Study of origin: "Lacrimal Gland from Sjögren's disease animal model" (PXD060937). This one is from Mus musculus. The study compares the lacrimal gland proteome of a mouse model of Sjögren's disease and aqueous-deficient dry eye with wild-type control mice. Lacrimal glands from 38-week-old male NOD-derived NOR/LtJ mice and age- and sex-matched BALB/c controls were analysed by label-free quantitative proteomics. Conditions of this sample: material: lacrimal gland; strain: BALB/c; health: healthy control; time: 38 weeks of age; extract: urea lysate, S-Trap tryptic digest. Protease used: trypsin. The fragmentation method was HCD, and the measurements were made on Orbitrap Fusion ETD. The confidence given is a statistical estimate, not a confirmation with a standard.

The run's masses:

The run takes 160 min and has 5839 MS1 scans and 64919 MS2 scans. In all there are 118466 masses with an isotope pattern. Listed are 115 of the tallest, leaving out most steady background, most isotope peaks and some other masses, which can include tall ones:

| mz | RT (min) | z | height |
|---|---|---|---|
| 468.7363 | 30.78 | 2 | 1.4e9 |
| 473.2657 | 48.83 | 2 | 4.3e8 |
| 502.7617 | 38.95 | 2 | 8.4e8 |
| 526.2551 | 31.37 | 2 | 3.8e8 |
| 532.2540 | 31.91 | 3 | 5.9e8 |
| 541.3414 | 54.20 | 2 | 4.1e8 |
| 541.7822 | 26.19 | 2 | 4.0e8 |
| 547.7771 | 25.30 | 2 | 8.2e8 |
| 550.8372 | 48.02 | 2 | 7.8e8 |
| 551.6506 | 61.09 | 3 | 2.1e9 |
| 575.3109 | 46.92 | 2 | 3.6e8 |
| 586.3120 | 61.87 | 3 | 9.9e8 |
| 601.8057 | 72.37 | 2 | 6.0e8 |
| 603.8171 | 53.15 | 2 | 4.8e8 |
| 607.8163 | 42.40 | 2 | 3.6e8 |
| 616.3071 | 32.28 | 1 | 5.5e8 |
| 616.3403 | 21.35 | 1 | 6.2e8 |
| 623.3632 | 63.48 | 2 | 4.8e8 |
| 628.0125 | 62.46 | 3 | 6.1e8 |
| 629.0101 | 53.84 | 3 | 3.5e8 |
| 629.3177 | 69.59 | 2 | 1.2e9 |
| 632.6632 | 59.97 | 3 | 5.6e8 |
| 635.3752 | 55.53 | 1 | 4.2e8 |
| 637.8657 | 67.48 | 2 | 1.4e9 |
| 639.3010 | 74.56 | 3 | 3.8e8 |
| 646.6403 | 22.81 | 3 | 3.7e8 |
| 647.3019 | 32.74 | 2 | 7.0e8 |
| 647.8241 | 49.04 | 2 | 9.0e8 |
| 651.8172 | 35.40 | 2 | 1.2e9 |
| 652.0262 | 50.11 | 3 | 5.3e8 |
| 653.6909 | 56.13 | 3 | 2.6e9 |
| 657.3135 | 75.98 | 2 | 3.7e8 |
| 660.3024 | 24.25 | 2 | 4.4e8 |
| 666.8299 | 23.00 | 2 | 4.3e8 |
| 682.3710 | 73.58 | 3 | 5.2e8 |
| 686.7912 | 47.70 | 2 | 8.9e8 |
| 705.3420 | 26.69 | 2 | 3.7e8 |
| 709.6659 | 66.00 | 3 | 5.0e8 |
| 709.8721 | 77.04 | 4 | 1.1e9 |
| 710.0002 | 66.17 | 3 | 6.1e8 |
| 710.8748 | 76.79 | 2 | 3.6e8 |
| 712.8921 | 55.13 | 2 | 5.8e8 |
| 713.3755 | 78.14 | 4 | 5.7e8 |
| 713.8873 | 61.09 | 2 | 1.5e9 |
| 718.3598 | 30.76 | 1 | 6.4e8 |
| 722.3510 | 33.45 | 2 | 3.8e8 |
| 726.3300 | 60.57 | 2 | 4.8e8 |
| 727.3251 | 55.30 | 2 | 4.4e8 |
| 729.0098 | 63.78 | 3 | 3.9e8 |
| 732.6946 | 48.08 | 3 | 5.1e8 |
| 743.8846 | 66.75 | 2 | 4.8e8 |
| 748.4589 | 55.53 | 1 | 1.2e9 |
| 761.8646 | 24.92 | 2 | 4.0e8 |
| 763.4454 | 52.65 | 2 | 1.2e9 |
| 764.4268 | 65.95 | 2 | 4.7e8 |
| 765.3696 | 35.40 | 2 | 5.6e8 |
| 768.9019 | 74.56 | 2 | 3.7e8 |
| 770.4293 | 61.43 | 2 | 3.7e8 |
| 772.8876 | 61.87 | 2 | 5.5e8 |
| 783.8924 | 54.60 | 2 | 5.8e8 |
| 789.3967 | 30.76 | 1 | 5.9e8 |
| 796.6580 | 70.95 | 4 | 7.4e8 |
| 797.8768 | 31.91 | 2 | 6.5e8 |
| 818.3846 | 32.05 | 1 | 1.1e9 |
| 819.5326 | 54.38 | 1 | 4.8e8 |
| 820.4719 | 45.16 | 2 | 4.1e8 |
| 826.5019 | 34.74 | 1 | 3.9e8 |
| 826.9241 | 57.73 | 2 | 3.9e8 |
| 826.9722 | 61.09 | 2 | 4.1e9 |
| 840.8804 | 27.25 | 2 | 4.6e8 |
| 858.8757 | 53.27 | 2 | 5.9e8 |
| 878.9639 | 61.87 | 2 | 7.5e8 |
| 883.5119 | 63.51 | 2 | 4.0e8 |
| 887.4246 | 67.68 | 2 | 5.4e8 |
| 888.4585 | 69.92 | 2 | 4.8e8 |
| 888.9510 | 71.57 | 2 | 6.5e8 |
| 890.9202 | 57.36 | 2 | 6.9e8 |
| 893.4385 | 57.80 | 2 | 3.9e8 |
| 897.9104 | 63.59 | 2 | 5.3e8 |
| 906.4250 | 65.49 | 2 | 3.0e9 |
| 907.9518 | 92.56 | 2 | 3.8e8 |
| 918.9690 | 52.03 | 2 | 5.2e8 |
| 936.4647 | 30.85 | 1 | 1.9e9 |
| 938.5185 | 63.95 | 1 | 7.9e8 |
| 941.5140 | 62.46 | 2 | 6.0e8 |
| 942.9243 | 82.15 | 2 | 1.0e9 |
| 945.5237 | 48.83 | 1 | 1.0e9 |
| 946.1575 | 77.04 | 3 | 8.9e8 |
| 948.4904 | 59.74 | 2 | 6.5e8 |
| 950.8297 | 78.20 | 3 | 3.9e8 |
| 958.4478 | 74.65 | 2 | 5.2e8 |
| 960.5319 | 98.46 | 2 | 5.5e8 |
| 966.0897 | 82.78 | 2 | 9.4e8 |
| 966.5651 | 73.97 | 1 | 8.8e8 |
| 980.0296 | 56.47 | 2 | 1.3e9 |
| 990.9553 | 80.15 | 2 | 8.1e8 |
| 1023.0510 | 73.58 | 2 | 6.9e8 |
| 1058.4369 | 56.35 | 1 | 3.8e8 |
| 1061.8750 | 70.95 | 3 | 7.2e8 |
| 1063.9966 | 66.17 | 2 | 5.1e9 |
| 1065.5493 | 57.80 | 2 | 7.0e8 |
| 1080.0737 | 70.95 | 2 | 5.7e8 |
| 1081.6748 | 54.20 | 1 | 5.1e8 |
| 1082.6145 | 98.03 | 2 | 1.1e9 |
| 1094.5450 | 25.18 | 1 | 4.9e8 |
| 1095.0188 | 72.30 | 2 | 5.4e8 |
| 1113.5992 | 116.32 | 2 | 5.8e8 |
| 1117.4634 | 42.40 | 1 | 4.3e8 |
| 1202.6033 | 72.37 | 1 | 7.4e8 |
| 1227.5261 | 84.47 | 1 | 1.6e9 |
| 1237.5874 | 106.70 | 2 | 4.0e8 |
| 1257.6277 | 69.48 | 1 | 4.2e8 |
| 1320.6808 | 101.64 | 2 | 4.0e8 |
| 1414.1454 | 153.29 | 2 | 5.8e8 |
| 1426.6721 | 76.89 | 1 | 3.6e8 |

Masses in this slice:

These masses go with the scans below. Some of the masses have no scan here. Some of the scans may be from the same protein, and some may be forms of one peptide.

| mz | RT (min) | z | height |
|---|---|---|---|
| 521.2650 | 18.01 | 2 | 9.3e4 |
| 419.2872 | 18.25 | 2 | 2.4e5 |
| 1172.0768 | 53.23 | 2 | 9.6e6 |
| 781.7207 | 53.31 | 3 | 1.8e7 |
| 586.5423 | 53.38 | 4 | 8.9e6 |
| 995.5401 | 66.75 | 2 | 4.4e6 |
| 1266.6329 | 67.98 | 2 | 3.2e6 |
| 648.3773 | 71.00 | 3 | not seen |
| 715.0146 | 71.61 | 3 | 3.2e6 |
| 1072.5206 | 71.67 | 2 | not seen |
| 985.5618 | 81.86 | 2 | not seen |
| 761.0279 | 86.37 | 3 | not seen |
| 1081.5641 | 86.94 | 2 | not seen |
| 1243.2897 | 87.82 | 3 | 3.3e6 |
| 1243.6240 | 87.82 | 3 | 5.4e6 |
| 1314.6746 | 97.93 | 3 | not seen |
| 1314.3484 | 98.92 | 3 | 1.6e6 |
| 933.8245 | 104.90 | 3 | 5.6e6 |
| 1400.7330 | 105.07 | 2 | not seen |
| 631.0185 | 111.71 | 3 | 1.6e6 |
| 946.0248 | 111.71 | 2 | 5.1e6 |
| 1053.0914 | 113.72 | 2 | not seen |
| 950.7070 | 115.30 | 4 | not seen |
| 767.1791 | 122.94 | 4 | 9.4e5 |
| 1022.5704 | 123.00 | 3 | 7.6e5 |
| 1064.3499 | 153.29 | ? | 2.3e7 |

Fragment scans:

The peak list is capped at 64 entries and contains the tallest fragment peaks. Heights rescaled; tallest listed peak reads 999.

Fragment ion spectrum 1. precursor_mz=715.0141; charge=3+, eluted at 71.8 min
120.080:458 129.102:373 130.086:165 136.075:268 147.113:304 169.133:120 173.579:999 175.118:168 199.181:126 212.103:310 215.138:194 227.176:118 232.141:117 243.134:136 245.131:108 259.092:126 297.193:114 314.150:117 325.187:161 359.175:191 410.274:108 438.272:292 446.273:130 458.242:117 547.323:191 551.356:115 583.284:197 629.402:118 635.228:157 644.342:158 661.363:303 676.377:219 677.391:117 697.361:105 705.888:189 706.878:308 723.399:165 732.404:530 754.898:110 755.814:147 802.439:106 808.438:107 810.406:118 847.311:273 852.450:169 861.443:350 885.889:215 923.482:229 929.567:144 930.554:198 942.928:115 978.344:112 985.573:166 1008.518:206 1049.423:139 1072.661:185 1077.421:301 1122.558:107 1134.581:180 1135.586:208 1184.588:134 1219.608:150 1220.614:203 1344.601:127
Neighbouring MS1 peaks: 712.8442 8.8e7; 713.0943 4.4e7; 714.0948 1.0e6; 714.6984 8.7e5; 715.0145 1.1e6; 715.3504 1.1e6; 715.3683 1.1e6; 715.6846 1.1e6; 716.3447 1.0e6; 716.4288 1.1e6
Fragment matches:
129.10 → y1-H2O
147.11 → y1
1077.42 → b9
847.31 → b7
885.89 → b15 2+
130.09 → y1-NH3
635.23 → b5
755.81 → b13-H2O 2+
929.57 → y8
1049.42 → a9
978.34 → b8
754.90 → y13 2+
What it could be:
1) C[+45.9877]DVRDPDMVHNTVLELIK - 0.90
Likely co-fragmented peptide: PGGLLLGDEAPNFEANTTIGR [z=3] - y1 175.12, b3 212.10, y2 232.14, b4 325.19, b5 438.27, y4 446.27, y5 547.32, b6 551.36, y6 661.36, b8 723.40, y7 732.40, b9 852.45, y8 861.44, b10 923.48, y10 1122.56, b12 1134.58, y11 1219.61

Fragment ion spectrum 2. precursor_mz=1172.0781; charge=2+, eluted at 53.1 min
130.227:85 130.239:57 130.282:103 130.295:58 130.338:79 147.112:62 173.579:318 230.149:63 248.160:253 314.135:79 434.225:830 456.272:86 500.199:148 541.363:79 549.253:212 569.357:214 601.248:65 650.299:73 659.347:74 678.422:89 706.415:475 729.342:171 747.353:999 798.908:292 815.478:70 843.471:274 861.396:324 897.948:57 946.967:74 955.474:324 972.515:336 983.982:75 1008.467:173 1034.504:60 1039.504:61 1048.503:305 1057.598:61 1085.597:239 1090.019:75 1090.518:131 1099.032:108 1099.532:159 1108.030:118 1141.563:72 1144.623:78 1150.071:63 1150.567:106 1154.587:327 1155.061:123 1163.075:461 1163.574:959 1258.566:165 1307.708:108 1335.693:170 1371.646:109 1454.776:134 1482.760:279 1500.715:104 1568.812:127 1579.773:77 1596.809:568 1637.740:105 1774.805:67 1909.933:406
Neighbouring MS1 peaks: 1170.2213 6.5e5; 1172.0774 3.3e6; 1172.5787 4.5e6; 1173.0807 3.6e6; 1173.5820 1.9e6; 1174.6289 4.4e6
Fragment matches:
747.35 → y7
1163.57 → precursor-NH3 2+
434.23 → y4
1596.81 → b12
706.42 → b5
1163.08 → precursor-H2O 2+
1909.93 → b15
972.52 → b7
861.40 → y8
955.47 → b15 2+
1048.50 → b17 2+
798.91 → b12 2+
1482.76 → b11
843.47 → b6
248.16 → y2
1085.60 → b8
569.36 → b4
549.25 → y5
1008.47 → y9
729.34 → y7-H2O
1335.69 → b10
1258.57 → y11
1099.53 → b18 2+ iso1
500.20 → int(PTDGE)
1454.78 → a11
1090.52 → b18-NH3 2+
1568.81 → a12
1371.65 → y12
1307.71 → a10
1099.03 → b18 2+
1637.74 → y14
678.42 → a5
456.27 → b3
541.36 → a4
314.14 → int(PTD)
1579.77 → b12-NH3
1090.02 → b18-H2O 2+
983.98 → b16 2+
946.97 → b15-NH3 2+
659.35 → b10-H2O 2+
650.30 → y6
815.48 → a6
1774.81 → y15
601.25 → int(PTDGET)
230.15 → y2-H2O
147.11 → y1
1039.50 → b17-H2O 2+
897.95 → b14 2+
What it could be:
1) RLWLHHELSYFNPTDGETK - 0.99

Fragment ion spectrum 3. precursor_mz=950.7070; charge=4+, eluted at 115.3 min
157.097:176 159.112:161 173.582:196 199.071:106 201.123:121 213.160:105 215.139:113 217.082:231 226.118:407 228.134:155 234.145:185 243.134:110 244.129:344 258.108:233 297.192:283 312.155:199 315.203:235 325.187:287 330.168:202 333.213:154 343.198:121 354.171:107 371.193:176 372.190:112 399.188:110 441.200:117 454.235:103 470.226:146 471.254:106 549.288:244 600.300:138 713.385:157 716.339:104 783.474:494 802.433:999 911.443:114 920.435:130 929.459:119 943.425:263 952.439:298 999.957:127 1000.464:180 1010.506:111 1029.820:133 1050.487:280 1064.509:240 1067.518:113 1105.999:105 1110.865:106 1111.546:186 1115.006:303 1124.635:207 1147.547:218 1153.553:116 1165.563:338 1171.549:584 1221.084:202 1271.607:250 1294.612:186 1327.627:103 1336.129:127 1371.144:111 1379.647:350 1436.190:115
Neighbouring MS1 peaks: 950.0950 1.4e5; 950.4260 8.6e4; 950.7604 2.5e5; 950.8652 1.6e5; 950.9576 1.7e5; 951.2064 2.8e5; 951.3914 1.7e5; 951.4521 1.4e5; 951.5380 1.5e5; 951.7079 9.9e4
Fragment matches:
802.43 → y8
1171.55 → y21 2+
226.12 → b3-H2O
1379.65 → y25 2+
244.13 → b3
1165.56 → y11
1115.01 → y20 2+
325.19 → b4-H2O
1050.49 → y19 2+
943.43 → y17 2+
1271.61 → y23 2+
549.29 → y5
1064.51 → y10
315.20 → y3-H2O
258.11 → int(QE)
217.08 → int(SE)
1147.55 → y11-H2O
330.17 → int(ELS)
1221.08 → y22 2+
312.16 → int(ELS-H2O)
1294.61 → y12
234.15 → y2
1000.46 → y18 2+ iso1
157.10 → b2
371.19 → int(QEL)
713.39 → b7
228.13 → int(VQ)
333.21 → y3
470.23 → int(PGVTD)
600.30 → b6
1029.82 → y28 3+
999.96 → y18 2+
1336.13 → y24 2+
201.12 → int(LS)
343.20 → b4
929.46 → b9
1436.19 → y26 2+
911.44 → b9-H2O
1067.52 → y29 3+
215.14 → int(TL)
372.19 → int(GSVQ)
1371.14 → y25-NH3 2+
243.13 → int(EL)
199.07 → int(SE-H2O)
471.25 → b5
213.16 → int(VL)
1106.00 → y20-H2O 2+
716.34 → y13 2+
454.24 → b5-NH3
1327.63 → y24-NH3 2+
What it could be:
1) VGSVQELSELSETVLETLHDAMHETLC[+45.9877]PGVTDVSK - 0.99

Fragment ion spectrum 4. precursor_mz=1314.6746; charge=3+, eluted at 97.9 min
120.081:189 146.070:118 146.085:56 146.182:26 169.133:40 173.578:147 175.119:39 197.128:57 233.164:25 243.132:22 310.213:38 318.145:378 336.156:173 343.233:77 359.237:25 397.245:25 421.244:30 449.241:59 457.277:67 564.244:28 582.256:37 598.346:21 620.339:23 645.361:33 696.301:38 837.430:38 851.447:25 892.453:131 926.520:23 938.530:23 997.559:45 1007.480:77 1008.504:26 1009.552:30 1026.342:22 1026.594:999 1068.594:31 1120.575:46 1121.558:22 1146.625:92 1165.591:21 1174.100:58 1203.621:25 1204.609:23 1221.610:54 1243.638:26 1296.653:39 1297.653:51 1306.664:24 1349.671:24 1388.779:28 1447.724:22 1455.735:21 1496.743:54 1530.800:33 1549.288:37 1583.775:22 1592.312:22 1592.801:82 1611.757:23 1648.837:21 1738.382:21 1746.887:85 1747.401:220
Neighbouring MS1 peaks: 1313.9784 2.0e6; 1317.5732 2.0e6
Fragment matches:
318.15 → b3-H2O
1747.40 → y32 2+
120.08 → Imm-F
336.16 → b3
892.45 → y8
1592.80 → y29 2+
343.23 → y3
1007.48 → y9
457.28 → y4
449.24 → b4
1174.10 → y21 2+
197.13 → int(PV)
1221.61 → y11
1496.74 → y13
1120.58 → y10
169.13 → int(PV-CO)
310.21 → int(LPV)
1549.29 → y28 2+
645.36 → b6
421.24 → a4
397.25 → int(PVLS)
1349.67 → y12
620.34 → y5
1611.76 → y14
1583.78 → y29-H2O 2+
1447.72 → y26-NH3 2+
1738.38 → y32-H2O 2+
1165.59 → y21-NH3 2+
What it could be:
1) STFLPVLSSVQN[+0.9840]LAHPPEVVLTDFQTLDGSQYNPVK - 0.60
2) STFLPVLSSVQ[+0.9840]NLAHPPEVVLTDFQTLDGSQYNPVK - 0.20
Too few site-determining ions to place the modification firmly.

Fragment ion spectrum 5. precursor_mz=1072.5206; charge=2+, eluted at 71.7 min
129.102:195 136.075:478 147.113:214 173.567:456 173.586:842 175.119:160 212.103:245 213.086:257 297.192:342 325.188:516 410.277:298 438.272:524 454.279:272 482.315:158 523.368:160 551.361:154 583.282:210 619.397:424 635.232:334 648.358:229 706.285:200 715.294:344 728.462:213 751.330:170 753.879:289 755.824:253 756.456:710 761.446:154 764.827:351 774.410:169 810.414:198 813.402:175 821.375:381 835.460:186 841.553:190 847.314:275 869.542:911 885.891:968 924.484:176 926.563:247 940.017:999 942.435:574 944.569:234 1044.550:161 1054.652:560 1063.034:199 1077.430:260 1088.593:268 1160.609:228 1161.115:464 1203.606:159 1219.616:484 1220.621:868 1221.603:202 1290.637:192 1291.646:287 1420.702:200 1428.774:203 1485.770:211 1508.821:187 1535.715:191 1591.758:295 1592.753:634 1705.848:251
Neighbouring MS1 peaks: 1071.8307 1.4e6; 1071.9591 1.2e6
Fragment matches:
940.02 → y16 2+
885.89 → b15 2+
942.44 → b16 2+
821.38 → b14 2+
764.83 → b13 2+
715.29 → b12 2+
635.23 → b5
847.31 → b7
1077.43 → b9
755.82 → b13-H2O 2+
147.11 → y1
706.29 → b12-H2O 2+
1063.03 → precursor-H2O 2+
129.10 → y1-H2O
1508.82 → y13
What it could be:
1) C[+45.9877]DVRDPDMVHNTVLELIK selected as M+1 - 0.99

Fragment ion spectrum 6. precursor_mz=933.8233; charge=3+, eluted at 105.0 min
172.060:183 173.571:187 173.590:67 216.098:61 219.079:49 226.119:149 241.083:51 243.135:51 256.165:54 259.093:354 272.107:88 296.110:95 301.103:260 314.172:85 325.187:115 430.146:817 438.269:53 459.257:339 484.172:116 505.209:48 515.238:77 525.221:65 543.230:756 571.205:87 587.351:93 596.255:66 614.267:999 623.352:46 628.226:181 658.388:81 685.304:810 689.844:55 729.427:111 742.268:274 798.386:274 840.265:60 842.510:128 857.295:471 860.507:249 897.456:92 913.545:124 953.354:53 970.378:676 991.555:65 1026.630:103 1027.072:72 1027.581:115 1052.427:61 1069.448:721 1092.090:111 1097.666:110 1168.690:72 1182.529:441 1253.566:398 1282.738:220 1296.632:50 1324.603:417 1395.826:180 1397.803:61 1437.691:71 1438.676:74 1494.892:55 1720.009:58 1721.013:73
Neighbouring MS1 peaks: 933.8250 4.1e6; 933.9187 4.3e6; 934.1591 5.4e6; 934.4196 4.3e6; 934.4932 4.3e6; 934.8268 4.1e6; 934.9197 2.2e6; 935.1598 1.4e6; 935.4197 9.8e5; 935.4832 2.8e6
Fragment matches:
459.26 → y4
860.51 → y17 2+
1282.74 → y13
1395.83 → y14
842.51 → y8
913.55 → y9
1027.58 → y20 2+ iso1
729.43 → y7
1097.67 → y11
1026.63 → y10
587.35 → y5
272.11 → b3-H2O
658.39 → y6
1721.01 → y17 iso1
1168.69 → y12
1027.07 → y20 2+
991.56 → y19 2+
1720.01 → y17
1494.89 → y15
219.08 → b2
505.21 → b5
What it could be:
1) MSASQLEALC[+45.9877]PQVINAALALAAKPQSK - 0.99

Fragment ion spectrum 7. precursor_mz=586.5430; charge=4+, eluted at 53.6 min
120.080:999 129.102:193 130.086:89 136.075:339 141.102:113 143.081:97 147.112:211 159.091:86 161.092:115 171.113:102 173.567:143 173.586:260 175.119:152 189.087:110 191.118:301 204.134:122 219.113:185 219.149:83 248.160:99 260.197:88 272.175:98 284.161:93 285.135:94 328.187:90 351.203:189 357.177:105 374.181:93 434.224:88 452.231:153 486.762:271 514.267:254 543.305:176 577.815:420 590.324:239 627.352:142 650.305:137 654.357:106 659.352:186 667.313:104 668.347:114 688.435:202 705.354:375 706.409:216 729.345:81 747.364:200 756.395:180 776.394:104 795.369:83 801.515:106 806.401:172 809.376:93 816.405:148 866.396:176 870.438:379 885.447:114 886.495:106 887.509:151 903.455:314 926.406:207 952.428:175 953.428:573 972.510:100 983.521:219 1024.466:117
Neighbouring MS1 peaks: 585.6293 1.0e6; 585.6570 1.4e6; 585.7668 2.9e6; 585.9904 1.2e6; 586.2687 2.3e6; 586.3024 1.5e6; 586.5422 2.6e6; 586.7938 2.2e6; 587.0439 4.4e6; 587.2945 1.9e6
The same neutral mass as scan 2, at another charge and at about the same time. Recurring here: that scan's b5, b7, y1, y2, y4, y6 and y7.
Fragment matches:
120.08 → Imm-F
577.82 → b9-H2O 2+
136.08 → Imm-Y
486.76 → b7 2+
706.41 → b5
147.11 → y1
747.36 → y7
129.10 → y1-H2O
659.35 → b10-H2O 2+
543.31 → b8 2+
650.31 → y6
668.35 → b10 2+
972.51 → b7
248.16 → y2
374.18 → y7 2+
130.09 → y1-NH3
434.22 → y4
159.09 → Imm-W
729.35 → y7-H2O
What it could be:
1) RLWLHHELSYFNPTDGETK - 0.99

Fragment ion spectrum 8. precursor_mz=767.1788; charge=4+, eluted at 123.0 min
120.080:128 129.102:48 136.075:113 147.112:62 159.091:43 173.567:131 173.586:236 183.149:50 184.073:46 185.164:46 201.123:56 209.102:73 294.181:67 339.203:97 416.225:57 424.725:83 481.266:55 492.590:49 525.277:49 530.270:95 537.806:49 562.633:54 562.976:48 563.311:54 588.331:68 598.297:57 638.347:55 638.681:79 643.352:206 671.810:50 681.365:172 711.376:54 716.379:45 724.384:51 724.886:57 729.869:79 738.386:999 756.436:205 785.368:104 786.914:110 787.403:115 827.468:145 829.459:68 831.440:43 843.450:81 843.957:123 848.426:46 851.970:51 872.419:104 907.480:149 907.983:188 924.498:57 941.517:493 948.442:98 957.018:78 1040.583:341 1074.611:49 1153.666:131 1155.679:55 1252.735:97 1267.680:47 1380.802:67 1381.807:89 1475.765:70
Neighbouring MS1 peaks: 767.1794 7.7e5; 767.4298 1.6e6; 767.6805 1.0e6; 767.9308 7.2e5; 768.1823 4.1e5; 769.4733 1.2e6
Fragment matches:
738.39 → b13 2+
941.52 → y9
1040.58 → y10
643.35 → y6
756.44 → y7
907.98 → b16 2+ iso1
681.37 → b12 2+
907.48 → b16 2+
827.47 → y8
1153.67 → y11
120.08 → Imm-F
843.96 → b15 2+ iso1
786.91 → b14 2+
339.20 → int(PLQ)
1252.74 → y12
530.27 → y5
1381.81 → y13 iso1
424.73 → b7 2+
843.45 → b15 2+
729.87 → b13-NH3 2+
638.68 → b17 3+ iso1
957.02 → b17 2+
209.10 → b2
1475.77 → b13
588.33 → b10 2+
1380.80 → y13
598.30 → b5
924.50 → y9-NH3
416.23 → y4
481.27 → b8 2+
638.35 → b17 3+
711.38 → b6
562.63 → b15 3+
1074.61 → b9
492.59 → b13 3+
537.81 → b9 2+
What it could be:
1) HAFEIIHLLTGENPLQVLVNAIINSGPR - 0.99

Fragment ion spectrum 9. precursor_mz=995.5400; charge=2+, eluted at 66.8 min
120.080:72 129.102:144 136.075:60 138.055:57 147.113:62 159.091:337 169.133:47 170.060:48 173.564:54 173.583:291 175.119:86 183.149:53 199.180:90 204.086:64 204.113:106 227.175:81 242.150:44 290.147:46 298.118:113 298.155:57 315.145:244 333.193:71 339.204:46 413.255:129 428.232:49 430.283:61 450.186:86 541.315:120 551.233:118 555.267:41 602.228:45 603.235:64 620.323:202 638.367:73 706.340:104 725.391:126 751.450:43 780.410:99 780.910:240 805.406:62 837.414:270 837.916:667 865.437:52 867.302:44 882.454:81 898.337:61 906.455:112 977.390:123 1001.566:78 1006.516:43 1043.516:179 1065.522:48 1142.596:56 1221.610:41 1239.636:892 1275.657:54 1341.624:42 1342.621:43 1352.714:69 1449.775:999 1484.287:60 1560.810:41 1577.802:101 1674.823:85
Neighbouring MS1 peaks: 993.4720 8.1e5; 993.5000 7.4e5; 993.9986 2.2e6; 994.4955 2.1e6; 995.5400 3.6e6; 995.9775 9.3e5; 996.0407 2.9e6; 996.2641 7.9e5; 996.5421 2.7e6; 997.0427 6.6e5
Fragment matches:
1449.78 → y13
1239.64 → y11
159.09 → Imm-W
315.15 → int(WQ)
780.91 → y14-NH3 2+
620.32 → y11 2+
1043.52 → y9
413.26 → b3
725.39 → y13 2+
541.32 → b4
906.46 → y8
706.34 → y6
780.41 → y14-H2O 2+
199.18 → a2
175.12 → y1
227.18 → b2
882.45 → y15 2+
638.37 → b5
1352.71 → y12
805.41 → y7
1142.60 → y10
428.23 → int(LWQ)
290.15 → y2
339.20 → int(QPI)
751.45 → b6
1221.61 → y11-H2O
1560.81 → y14-NH3
What it could be:
1) LLWQPIPVHTVSLSEDR - 0.99

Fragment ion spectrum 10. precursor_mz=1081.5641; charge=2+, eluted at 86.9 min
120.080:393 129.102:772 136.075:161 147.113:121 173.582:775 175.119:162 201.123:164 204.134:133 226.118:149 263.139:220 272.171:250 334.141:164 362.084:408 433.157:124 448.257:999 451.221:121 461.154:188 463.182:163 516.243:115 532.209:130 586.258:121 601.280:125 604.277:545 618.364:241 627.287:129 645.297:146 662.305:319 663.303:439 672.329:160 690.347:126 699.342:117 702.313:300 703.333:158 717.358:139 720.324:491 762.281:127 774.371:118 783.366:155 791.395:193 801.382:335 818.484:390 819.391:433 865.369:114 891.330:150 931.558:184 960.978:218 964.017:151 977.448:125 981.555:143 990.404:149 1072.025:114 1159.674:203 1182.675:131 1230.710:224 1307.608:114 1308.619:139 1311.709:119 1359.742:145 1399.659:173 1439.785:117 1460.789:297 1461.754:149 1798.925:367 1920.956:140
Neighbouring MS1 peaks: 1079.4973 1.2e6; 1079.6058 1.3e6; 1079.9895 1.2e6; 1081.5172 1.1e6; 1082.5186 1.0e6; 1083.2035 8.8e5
Fragment matches:
448.26 → y4
129.10 → y1-H2O
362.08 → int(PC[+45.9877]D)
120.08 → Imm-F
818.48 → y8
1460.79 → y14
618.36 → y6
1230.71 → y12
960.98 → y18 2+
1159.67 → y11
461.15 → int(PC[+45.9877]DV)
931.56 → y9
1359.74 → y13
1920.96 → y18
204.13 → y2
147.11 → y1
What it could be:
1) KIPC[+45.9877]DVTEAEVISLGLPFGK - 0.99

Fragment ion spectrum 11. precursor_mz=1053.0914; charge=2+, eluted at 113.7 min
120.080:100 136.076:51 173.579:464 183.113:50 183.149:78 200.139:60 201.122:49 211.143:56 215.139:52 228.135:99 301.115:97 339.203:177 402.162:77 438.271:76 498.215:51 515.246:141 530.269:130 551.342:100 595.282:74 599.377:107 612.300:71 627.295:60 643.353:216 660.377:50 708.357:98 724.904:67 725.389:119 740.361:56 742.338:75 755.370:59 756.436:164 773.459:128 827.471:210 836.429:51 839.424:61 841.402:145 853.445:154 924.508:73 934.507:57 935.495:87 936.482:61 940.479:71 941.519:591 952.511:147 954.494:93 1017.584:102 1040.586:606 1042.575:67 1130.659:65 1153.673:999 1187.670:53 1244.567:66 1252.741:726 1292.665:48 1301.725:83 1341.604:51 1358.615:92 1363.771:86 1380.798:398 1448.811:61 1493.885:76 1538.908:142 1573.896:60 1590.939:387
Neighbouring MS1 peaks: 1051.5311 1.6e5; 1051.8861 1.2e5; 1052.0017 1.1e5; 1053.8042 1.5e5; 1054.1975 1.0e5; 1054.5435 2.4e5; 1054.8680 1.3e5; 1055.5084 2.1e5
Compared with scan 8, this peptide measures about 960.52 Da lighter. The peaks in common include scan 8's y6, y7, y8, y9, y10, y11, y12 and y13. Shifted by that mass: scan 8's b13 to 515.25 (b5 here).
Fragment matches:
1153.67 → y11
1252.74 → y12
1040.59 → y10
941.52 → y9
1380.80 → y13
1590.94 → y15
643.35 → y6
827.47 → y8
339.20 → int(PLQ)
756.44 → y7
853.45 → b8
952.51 → b9
515.25 → b5
530.27 → y5
725.39 → b7
228.14 → int(QV)
708.36 → b7-NH3
301.12 → int(GEN)
1363.77 → y13-NH3
183.15 → int(PL-CO)
402.16 → int(TGEN)
1493.89 → y14
438.27 → int(PLQV)
612.30 → b6
200.14 → int(QV-CO)
1573.90 → y15-NH3
934.51 → b9-H2O
211.14 → int(PL)
215.14 → b2
498.22 → b5-NH3
What it could be:
1) LTGENPLQVLVNAIINSGPR - 0.99

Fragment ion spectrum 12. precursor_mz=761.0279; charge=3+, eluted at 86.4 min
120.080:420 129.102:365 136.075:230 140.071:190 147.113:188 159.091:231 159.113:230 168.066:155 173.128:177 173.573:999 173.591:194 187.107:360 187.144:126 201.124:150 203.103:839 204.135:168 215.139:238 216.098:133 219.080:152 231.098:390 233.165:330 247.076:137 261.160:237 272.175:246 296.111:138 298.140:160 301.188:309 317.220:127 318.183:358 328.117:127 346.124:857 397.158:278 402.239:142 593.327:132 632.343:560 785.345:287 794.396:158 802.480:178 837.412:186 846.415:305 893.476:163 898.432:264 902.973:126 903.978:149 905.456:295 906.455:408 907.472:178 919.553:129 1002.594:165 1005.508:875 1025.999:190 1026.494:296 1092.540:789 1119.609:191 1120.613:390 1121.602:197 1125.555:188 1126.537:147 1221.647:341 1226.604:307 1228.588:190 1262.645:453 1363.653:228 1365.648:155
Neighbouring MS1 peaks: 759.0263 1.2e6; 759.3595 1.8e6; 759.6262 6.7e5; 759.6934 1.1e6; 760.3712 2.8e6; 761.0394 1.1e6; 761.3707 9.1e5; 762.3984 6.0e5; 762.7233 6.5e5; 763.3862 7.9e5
Fragment matches:
346.12 → b3
203.10 → a2
231.10 → b2
129.10 → y1-H2O
1226.60 → y11
846.42 → y15 2+
1026.49 → y18 2+ iso1
785.35 → y7
397.16 → y3
898.43 → y8
1363.65 → y12
1026.00 → y18 2+
1125.56 → y10
147.11 → y1
837.41 → y15-H2O 2+
794.40 → y14-NH3 2+
1365.65 → b12-H2O
296.11 → y2
328.12 → b3-H2O
902.97 → y16 2+
What it could be:
1) TEDMISQLHTNLLGSMLTC[+45.9877]K - 0.99

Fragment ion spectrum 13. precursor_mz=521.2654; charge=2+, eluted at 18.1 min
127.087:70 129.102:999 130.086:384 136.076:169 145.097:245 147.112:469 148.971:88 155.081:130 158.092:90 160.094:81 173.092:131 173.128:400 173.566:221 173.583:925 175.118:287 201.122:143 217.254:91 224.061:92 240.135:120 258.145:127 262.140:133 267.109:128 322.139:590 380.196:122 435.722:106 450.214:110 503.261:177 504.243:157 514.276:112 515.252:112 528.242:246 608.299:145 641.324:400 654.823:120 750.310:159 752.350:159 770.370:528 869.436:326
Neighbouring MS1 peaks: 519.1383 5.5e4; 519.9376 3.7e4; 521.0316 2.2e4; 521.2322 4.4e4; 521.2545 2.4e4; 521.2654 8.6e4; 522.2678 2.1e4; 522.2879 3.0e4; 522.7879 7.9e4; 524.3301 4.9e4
Fragment matches:
129.10 → y1-H2O
770.37 → y6
147.11 → y1
641.32 → y5
130.09 → y1-NH3
869.44 → y7
528.24 → y4
145.10 → a2
752.35 → y6-H2O
262.14 → y2
173.09 → b2
155.08 → b2-H2O
What it could be:
1) ATVELHEDK - 0.99

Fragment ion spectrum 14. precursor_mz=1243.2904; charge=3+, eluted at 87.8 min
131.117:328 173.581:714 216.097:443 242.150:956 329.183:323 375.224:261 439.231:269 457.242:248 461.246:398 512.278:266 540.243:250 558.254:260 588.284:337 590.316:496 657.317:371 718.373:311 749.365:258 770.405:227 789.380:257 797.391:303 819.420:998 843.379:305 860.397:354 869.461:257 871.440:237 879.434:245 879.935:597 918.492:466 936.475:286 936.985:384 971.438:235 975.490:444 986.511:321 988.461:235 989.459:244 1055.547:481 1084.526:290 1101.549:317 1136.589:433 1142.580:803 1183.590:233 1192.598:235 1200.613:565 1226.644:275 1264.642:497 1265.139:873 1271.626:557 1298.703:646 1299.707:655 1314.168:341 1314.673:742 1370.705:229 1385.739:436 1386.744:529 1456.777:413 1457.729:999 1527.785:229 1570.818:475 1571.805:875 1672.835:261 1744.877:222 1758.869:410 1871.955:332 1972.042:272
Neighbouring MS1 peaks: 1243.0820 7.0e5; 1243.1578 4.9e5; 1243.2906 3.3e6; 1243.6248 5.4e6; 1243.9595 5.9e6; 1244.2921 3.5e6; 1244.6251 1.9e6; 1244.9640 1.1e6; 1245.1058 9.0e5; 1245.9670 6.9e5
Fragment matches:
1457.73 → b13
819.42 → y7
242.15 → b2
1265.14 → y22 2+ iso1
1142.58 → y10
1314.67 → y23 2+ iso1
879.94 → y15 2+
1200.61 → b11
1271.63 → y11
1264.64 → y22 2+
590.32 → y5
1055.55 → y9
1570.82 → y28 2+
918.49 → y8
216.10 → int(QS)
1758.87 → y15
936.99 → y16 2+ iso1
860.40 → b8
1314.17 → y23 2+
588.28 → b5
1871.96 → y16
329.18 → b3
1101.55 → b10
718.37 → y6
843.38 → b8-NH3
1084.53 → b10-NH3
936.48 → y16 2+
439.23 → b4-H2O
375.22 → y3
457.24 → b4
989.46 → b9 iso1
871.44 → y15-NH3 2+
988.46 → b9
971.44 → b9-NH3
1183.59 → b11-NH3
1370.71 → y24 2+
What it could be:
1) LQSQMSGQQLVEQSNVVLSTLWESHVTQSQVEK - 0.99

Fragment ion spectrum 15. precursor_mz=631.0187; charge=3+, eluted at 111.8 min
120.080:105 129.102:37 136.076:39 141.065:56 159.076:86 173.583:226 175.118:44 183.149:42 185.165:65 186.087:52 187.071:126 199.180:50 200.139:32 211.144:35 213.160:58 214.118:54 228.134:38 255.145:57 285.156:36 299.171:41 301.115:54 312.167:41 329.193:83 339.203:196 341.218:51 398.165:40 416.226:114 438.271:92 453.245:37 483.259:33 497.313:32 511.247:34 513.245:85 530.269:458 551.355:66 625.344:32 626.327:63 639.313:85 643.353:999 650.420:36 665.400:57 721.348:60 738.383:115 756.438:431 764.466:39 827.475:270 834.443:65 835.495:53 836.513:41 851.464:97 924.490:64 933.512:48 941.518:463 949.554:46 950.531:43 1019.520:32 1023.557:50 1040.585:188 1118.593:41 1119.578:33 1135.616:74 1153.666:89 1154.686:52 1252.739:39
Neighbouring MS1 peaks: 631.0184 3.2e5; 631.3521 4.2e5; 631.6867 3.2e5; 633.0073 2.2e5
Against scan 11, this peptide measures about 214.13 Da lighter. Shared peaks include scan 11's y5, y6, y7, y8, y9, y10, y11 and y12. Moved by the same mass: scan 11's b5 to 301.12 (b3 here), b6 to 398.17 (b4 here), b7 to 511.25 (b5 here), b8 to 639.31 (b6 here), b9 to 738.38 (b7 here).
Fragment matches:
643.35 → y6
941.52 → y9
530.27 → y5
756.44 → y7
827.48 → y8
339.20 → int(PLQ)
1040.59 → y10
187.07 → b2
738.38 → b7
416.23 → y4
851.46 → b8
438.27 → int(PLQV)
1153.67 → y11
159.08 → a2
639.31 → b6
513.25 → y5-NH3
329.19 → y3
1135.62 → b11
551.36 → int(PLQVL)
185.17 → int(VL-CO)
834.44 → b8-NH3
924.49 → y9-NH3
626.33 → y6-NH3
721.35 → b7-NH3
213.16 → int(VL)
255.15 → y2-NH3
214.12 → int(VN)
301.12 → b3
186.09 → int(NA)
341.22 → int(LQV)
1023.56 → y10-NH3
933.51 → b9-NH3
175.12 → y1
950.53 → b9
183.15 → int(PL-CO)
312.17 → y3-NH3
299.17 → int(NAI)
1118.59 → b11-NH3
398.17 → b4
1252.74 → y12
228.13 → int(QV)
453.25 → int(NPLQ)
285.16 → int(VNA)
650.42 → int(PLQVLV)
211.14 → int(PL)
511.25 → b5
483.26 → a5
625.34 → precursor-NH3 3+
200.14 → int(QV-CO)
What it could be:
1) GENPLQVLVNAIINSGPR - 0.99

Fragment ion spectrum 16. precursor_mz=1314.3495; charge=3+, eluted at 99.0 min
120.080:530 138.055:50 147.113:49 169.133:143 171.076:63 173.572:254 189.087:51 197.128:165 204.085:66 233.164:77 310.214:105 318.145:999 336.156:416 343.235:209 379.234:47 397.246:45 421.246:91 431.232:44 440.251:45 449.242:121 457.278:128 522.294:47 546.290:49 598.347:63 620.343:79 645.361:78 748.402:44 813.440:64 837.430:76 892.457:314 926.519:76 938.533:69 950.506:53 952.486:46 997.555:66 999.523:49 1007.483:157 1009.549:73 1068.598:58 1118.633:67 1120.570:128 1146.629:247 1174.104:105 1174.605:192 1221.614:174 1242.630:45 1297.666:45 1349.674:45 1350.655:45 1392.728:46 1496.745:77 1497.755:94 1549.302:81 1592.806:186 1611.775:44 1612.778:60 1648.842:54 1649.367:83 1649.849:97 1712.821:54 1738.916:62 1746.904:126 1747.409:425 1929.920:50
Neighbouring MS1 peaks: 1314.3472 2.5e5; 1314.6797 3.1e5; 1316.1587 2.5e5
Fragment matches:
318.15 → b3-H2O
120.08 → Imm-F
1747.41 → y32 2+ iso1
336.16 → b3
892.46 → y8
343.24 → y3
1174.61 → y21 2+ iso1
1221.61 → y11
197.13 → int(PV)
1007.48 → y9
169.13 → int(PV-CO)
457.28 → y4
1120.57 → y10
1746.90 → y32 2+
449.24 → b4
1174.10 → y21 2+
310.21 → int(LPV)
1497.76 → y13 iso1
421.25 → a4
620.34 → y5
645.36 → b6
1496.75 → y13
171.08 → b2-H2O
1612.78 → y14 iso1
1648.84 → y30 2+
1712.82 → y15
950.51 → b18-H2O 2+
189.09 → b2
546.29 → b5
147.11 → y1
522.29 → int(PPEVV)
1242.63 → y22 2+
1349.67 → y12
440.25 → y4-NH3
397.25 → int(PVLS)
431.23 → b4-H2O
1611.78 → y14
748.40 → y6
What it could be:
1) STFLPVLSSVQNLAHPPEVVLTDFQTLDGSQYNPVK - 0.99

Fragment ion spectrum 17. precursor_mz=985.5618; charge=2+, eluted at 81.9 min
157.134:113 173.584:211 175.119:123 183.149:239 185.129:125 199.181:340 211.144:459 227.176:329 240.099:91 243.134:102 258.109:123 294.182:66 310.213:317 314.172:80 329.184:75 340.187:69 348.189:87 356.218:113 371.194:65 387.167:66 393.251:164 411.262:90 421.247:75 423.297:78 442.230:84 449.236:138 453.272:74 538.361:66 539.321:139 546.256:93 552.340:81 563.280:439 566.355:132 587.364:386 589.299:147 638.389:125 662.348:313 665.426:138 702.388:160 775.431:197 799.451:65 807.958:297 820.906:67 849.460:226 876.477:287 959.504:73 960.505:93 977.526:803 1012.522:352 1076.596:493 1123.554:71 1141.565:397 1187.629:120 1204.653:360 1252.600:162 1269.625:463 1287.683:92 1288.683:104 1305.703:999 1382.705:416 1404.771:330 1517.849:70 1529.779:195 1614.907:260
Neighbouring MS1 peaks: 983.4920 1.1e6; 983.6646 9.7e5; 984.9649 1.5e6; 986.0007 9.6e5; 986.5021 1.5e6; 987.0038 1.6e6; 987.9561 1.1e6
Fragment matches:
1305.70 → y12
977.53 → y9
1076.60 → y10
211.14 → int(PL)
563.28 → y5
1204.65 → y11
199.18 → a2
1404.77 → y13
227.18 → b2
310.21 → int(PLV)
662.35 → y6
807.96 → y15 2+
876.48 → y8
1614.91 → y15
183.15 → int(PL-CO)
775.43 → y7
539.32 → int(PLVTQ)
665.43 → b6
449.24 → y4
566.36 → b5
638.39 → int(PLVTQV)
1187.63 → y11-NH3
356.22 → b3
1288.68 → y12-NH3
243.13 → int(LE)
960.51 → y9-NH3
546.26 → y5-NH3
1287.68 → y12-H2O
411.26 → int(PLVT)
348.19 → y3
329.18 → int(VTQ)
453.27 → b4
1517.85 → y14
340.19 → int(LEP)
538.36 → a5
799.45 → y15-NH3 2+
What it could be:
1) LLEPLVTQVTTLVNTNSK - 0.90
2) LLEPLVTQVTTLVNTSNK - 0.05
Different peptides fit this precursor.
Likely co-fragmented peptide: ALEQFLQEYFDGNLKR [z=2] - y1 175.12, b2 185.13, b3 314.17, b4 442.23, y5 587.36, b5 589.30, y6 702.39, y7 849.46, y8 1012.52, y9 1141.57, b10 1269.63, y11 1382.71, y12 1529.78

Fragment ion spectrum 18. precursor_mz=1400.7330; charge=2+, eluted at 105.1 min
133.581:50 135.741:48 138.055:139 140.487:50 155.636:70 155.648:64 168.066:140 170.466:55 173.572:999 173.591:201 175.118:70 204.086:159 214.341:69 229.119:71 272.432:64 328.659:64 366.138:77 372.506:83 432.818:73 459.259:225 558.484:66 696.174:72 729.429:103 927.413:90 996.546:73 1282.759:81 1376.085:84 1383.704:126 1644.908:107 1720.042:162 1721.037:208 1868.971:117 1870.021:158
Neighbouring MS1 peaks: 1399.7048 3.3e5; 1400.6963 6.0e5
Fragment matches:
459.26 → y4
1721.04 → y17 iso1
1720.04 → y17
729.43 → y7
1282.76 → y13
What it could be:
1) MSASQLEALC[+45.9877]PQVINAALALAAKPQSK selected as M+1 - 0.60

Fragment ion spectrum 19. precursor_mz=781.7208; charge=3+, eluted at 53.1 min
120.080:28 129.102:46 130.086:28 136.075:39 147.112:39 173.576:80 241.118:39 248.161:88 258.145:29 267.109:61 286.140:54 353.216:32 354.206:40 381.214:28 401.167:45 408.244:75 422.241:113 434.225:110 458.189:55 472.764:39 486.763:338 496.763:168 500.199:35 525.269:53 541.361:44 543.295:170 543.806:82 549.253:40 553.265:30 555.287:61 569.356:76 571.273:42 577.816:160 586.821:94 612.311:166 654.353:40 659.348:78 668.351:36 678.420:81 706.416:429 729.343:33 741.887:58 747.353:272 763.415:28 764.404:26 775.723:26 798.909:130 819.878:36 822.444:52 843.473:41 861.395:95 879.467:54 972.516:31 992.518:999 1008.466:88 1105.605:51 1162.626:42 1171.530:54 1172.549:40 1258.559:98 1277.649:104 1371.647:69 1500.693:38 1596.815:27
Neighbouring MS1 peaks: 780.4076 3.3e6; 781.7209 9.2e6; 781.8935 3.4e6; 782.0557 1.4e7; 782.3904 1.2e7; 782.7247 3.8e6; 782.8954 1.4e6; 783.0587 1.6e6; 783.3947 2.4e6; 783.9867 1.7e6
Same neutral mass as scan 2, in a different charge state and at about the same time. Shared peaks include that scan's y2, y4, y5, y7, y8, y9, y11 and y12.
Fragment matches:
706.42 → b5
486.76 → b7 2+
747.35 → y7
577.82 → b9-H2O 2+
798.91 → b12 2+
422.24 → b6 2+
434.23 → y4
1258.56 → y11
861.40 → y8
586.82 → b9 2+
248.16 → y2
1008.47 → y9
678.42 → a5
659.35 → b10-H2O 2+
569.36 → b4
1371.65 → y12
267.11 → int(HE)
741.89 → b11 2+
1171.53 → y10
129.10 → y1-H2O
541.36 → a4
843.47 → b6
549.25 → y5
136.08 → Imm-Y
147.11 → y1
1500.69 → y13
668.35 → b10 2+
500.20 → int(PTDGE)
729.34 → y7-H2O
972.52 → b7
130.09 → y1-NH3
120.08 → Imm-F
1596.82 → b12
775.72 → precursor-H2O 3+
What it could be:
1) RLWLHHELSYFNPTDGETK - 0.99

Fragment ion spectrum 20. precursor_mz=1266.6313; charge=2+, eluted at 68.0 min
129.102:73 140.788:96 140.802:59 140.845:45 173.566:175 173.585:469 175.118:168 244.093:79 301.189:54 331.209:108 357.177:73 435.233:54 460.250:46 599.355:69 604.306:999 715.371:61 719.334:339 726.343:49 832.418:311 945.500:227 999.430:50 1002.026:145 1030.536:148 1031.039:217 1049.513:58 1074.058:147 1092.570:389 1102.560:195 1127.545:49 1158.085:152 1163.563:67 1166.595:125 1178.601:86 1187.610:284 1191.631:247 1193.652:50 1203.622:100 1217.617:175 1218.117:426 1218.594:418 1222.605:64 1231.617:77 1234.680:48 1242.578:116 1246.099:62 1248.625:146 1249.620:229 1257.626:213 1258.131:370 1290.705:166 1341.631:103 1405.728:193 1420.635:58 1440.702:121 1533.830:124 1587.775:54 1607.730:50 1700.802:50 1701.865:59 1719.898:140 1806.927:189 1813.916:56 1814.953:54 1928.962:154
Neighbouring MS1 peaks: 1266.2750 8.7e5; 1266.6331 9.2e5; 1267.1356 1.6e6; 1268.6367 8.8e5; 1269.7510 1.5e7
Fragment matches:
604.31 → y6
1092.57 → y10
1258.13 → precursor-NH3 2+
719.33 → y7
832.42 → y8
1191.63 → y11
945.50 → y9
1031.04 → y20 2+ iso1
1257.63 → precursor-H2O 2+
1102.56 → y22 2+
1405.73 → y13
1806.93 → y17
175.12 → y1
1290.71 → y12
1928.96 → b19
1158.09 → y23-NH3 2+
1030.54 → y20 2+
1074.06 → y21 2+
1002.03 → y19 2+
1719.90 → y16
1166.60 → y23 2+
1533.83 → y14
1440.70 → b15
1242.58 → b13
331.21 → y3
1341.63 → b14
1222.61 → y24-NH3 2+
1701.87 → y16-H2O
1813.92 → b18
1587.78 → b16
999.43 → b11
726.34 → b8
1127.55 → b12
460.25 → y4
What it could be:
1) AEQGSGPVSGEKDVVFLIDGSEGVR - 0.99

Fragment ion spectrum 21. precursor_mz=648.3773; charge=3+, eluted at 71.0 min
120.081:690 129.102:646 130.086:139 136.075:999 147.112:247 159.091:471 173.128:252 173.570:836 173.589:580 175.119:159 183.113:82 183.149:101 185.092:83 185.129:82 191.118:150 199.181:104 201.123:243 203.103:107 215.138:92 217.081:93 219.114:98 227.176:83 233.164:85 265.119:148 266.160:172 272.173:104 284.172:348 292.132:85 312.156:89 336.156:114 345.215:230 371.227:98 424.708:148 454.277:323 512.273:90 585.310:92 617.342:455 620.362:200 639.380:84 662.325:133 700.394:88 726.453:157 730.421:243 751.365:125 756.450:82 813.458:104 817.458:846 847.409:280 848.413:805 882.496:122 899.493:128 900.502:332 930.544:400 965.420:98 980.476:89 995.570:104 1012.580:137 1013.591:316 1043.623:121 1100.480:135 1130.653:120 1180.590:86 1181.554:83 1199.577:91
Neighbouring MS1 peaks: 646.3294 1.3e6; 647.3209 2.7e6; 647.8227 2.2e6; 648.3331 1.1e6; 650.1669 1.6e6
Fragment matches:
136.08 → Imm-Y
817.46 → y7
129.10 → y1-H2O
617.34 → y5
930.54 → y8
284.17 → y2
900.50 → b8
454.28 → y4
1013.59 → b9
147.11 → y1
730.42 → y6
266.16 → y2-H2O
130.09 → y1-NH3
882.50 → b8-H2O
1043.62 → y9
1130.65 → y10
813.46 → b7
995.57 → b9-H2O
371.23 → b3
700.39 → b6
What it could be:
1) LKELSELSLLSLYGIHK - 0.99

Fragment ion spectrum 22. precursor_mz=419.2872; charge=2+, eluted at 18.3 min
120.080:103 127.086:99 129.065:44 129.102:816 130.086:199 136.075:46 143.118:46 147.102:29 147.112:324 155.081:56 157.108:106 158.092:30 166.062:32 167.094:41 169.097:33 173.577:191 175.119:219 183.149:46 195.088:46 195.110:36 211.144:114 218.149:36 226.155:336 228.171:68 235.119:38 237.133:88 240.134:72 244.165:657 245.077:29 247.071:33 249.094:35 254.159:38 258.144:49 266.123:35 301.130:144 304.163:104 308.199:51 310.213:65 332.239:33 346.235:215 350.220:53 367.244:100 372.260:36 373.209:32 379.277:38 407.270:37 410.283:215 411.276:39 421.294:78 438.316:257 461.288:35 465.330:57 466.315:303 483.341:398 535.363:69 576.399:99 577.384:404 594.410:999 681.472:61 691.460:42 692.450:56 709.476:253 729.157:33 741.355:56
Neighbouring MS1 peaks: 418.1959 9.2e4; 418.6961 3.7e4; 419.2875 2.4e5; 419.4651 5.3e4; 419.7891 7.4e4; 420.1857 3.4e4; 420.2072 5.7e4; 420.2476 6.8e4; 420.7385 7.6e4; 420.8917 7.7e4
Fragment matches:
594.41 → b5
129.10 → y1-H2O
244.17 → y2
577.38 → b5-NH3
226.16 → y2-H2O
147.11 → y1
466.32 → b4
438.32 → a4
346.24 → b6 2+
410.28 → precursor-H2O 2+
130.09 → y1-NH3
211.14 → int(PL)
367.24 → b3
576.40 → b5-H2O
237.13 → b2-NH3
535.36 → int(PLVKP)
228.17 → int(VK)
310.21 → int(PLV)
681.47 → y6
350.22 → b3-NH3
183.15 → int(PL-CO)
691.46 → b6
254.16 → b2
372.26 → y3
What it could be:
1) RPLVKPK - 0.50
2) RPIVKPK - 0.50
These differ only by I and L, which have the same mass.

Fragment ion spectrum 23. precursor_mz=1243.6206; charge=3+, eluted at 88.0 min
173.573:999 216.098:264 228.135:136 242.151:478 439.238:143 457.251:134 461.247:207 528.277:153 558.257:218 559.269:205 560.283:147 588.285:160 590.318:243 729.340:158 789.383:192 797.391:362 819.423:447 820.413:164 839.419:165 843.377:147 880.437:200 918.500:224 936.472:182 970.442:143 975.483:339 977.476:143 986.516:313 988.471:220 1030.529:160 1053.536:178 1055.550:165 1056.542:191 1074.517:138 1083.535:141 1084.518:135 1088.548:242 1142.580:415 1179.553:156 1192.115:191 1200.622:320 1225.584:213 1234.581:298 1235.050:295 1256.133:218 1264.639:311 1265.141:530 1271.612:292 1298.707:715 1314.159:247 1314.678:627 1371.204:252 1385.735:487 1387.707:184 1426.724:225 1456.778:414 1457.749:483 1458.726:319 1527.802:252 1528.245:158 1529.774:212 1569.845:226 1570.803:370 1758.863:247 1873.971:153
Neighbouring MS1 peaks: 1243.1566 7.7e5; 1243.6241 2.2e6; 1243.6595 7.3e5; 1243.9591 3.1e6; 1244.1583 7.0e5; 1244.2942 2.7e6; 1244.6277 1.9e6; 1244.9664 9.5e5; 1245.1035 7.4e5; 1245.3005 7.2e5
Relative to scan 14, the neutral mass is about 0.99 Da heavier. Shared peaks include scan 14's b11, y5, y7, y8, y9, y10, y11 and y16 2+. Moved by the same mass, divided by the ion's charge: scan 14's y22 2+ to 1265.14, y23 2+ to 1314.68, y24 2+ to 1371.20.
Fragment matches:
1314.68 → y23 2+
1265.14 → y22 2+
242.15 → b2
819.42 → y7
1142.58 → y10
1570.80 → y13
1200.62 → b11
1271.61 → y11
216.10 → int(QS)
1371.20 → y24 2+
1527.80 → y27 2+
1758.86 → b16
590.32 → y5
1426.72 → y25-NH3 2+
918.50 → y8
988.47 → b9
1256.13 → y22-H2O 2+
1192.12 → y21-NH3 2+
936.47 → y16 2+
1055.55 → y9
588.29 → b5
729.34 → y12 2+
528.28 → y9 2+
843.38 → b8-NH3
439.24 → b4-H2O
970.44 → b9-H2O
1083.54 → b10-H2O
228.14 → int(QV)
1084.52 → b10-NH3
457.25 → b4
What it could be:
1) LQSQMSGQQLVEQSN[+0.9840]VVLSTLWESHVTQSQVEK - 0.75
2) LQSQMSGQQLVEQ[+0.9840]SNVVLSTLWESHVTQSQVEK - 0.15
Too few site-determining ions to place the modification firmly.

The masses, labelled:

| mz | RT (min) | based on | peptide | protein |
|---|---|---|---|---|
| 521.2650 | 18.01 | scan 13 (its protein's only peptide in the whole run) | ATVELHEDK | Pdk3 (rests on one peptide) |
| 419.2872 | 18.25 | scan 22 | RPLVKPK (I or L uncertain) | Rpl32 (or a close relative) |
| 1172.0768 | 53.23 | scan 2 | RLWLHHELSYFNPTDGETK | Scgb2b3 |
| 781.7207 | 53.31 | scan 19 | RLWLHHELSYFNPTDGETK | Scgb2b3 |
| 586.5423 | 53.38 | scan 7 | RLWLHHELSYFNPTDGETK | Scgb2b3 |
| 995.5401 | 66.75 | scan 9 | LLWQPIPVHTVSLSEDR | Acp3 |
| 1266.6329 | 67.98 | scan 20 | AEQGSGPVSGEKDVVFLIDGSEGVR | Col6a3 |
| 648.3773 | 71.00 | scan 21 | LKELSELSLLSLYGIHK | Acp3 |
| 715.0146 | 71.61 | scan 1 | C[+45.9877]DVRDPDMVHNTVLELIK | Decr1 |
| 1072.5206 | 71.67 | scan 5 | C[+45.9877]DVRDPDMVHNTVLELIK selected as M+1 | Decr1 |
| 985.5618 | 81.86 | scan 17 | LLEPLVTQVTTLVNTNSK | Ctnna1 |
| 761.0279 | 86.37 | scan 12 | TEDMISQLHTNLLGSMLTC[+45.9877]K | Cbr4 |
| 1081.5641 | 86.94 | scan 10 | KIPC[+45.9877]DVTEAEVISLGLPFGK | Ptbp3 |
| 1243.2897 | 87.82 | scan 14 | LQSQMSGQQLVEQSNVVLSTLWESHVTQSQVEK | Coasy |
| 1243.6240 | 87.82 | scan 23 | LQSQMSGQQLVEQSN[+0.9840]VVLSTLWESHVTQSQVEK (site uncertain) | Coasy |
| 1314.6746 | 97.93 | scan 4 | STFLPVLSSVQN[+0.9840]LAHPPEVVLTDFQTLDGSQYNPVK (uncertain) | Coasy, if the peptide is right |
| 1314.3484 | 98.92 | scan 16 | STFLPVLSSVQNLAHPPEVVLTDFQTLDGSQYNPVK | Coasy |
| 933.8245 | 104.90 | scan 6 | MSASQLEALC[+45.9877]PQVINAALALAAKPQSK | Ctnna1 |
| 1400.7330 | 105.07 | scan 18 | MSASQLEALC[+45.9877]PQVINAALALAAKPQSK selected as M+1 (uncertain) | Ctnna1, if the peptide is right |
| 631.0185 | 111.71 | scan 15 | GENPLQVLVNAIINSGPR | Rps5 |
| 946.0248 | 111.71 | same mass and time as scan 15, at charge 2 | GENPLQVLVNAIINSGPR | Rps5 |
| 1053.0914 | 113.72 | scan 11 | LTGENPLQVLVNAIINSGPR | Rps5 |
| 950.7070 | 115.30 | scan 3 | VGSVQELSELSETVLETLHDAMHETLC[+45.9877]PGVTDVSK | Col6a3 |
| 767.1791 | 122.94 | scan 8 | HAFEIIHLLTGENPLQVLVNAIINSGPR | Rps5 |
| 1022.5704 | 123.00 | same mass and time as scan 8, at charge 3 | HAFEIIHLLTGENPLQVLVNAIINSGPR | Rps5 |
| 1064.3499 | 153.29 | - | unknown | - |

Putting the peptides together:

- Scans 3 and 20: 2 peptides of Collagen alpha-3(VI) chain (Col6a3, E9PWQ3). These scans cover residues 1014-1038 and 1796-1830 of its 3284 residues.
- Scans 6 and 17: 2 peptides of Catenin alpha-1 (Ctnna1, P26231). These scans cover residues 28-45 and 452-478 of its 906 residues. Scan 18 may belong here too.
- Scans 8, 11 and 15: 3 peptides of Small ribosomal subunit protein uS7 (Rps5, P97461). These scans cover residues 95-122 of its 204 residues.
- Scans 9 and 21: 2 peptides of Prostatic acid phosphatase (Acp3, Q8CE08). These scans cover residues 135-151 and 234-250 of its 381 residues.
- Scans 14, 16 and 23: 2 peptides of Bifunctional coenzyme A synthase (Coasy, Q9DBL7). These scans cover residues 94-129 and 514-546 of its 563 residues. Scan 4 may belong here too.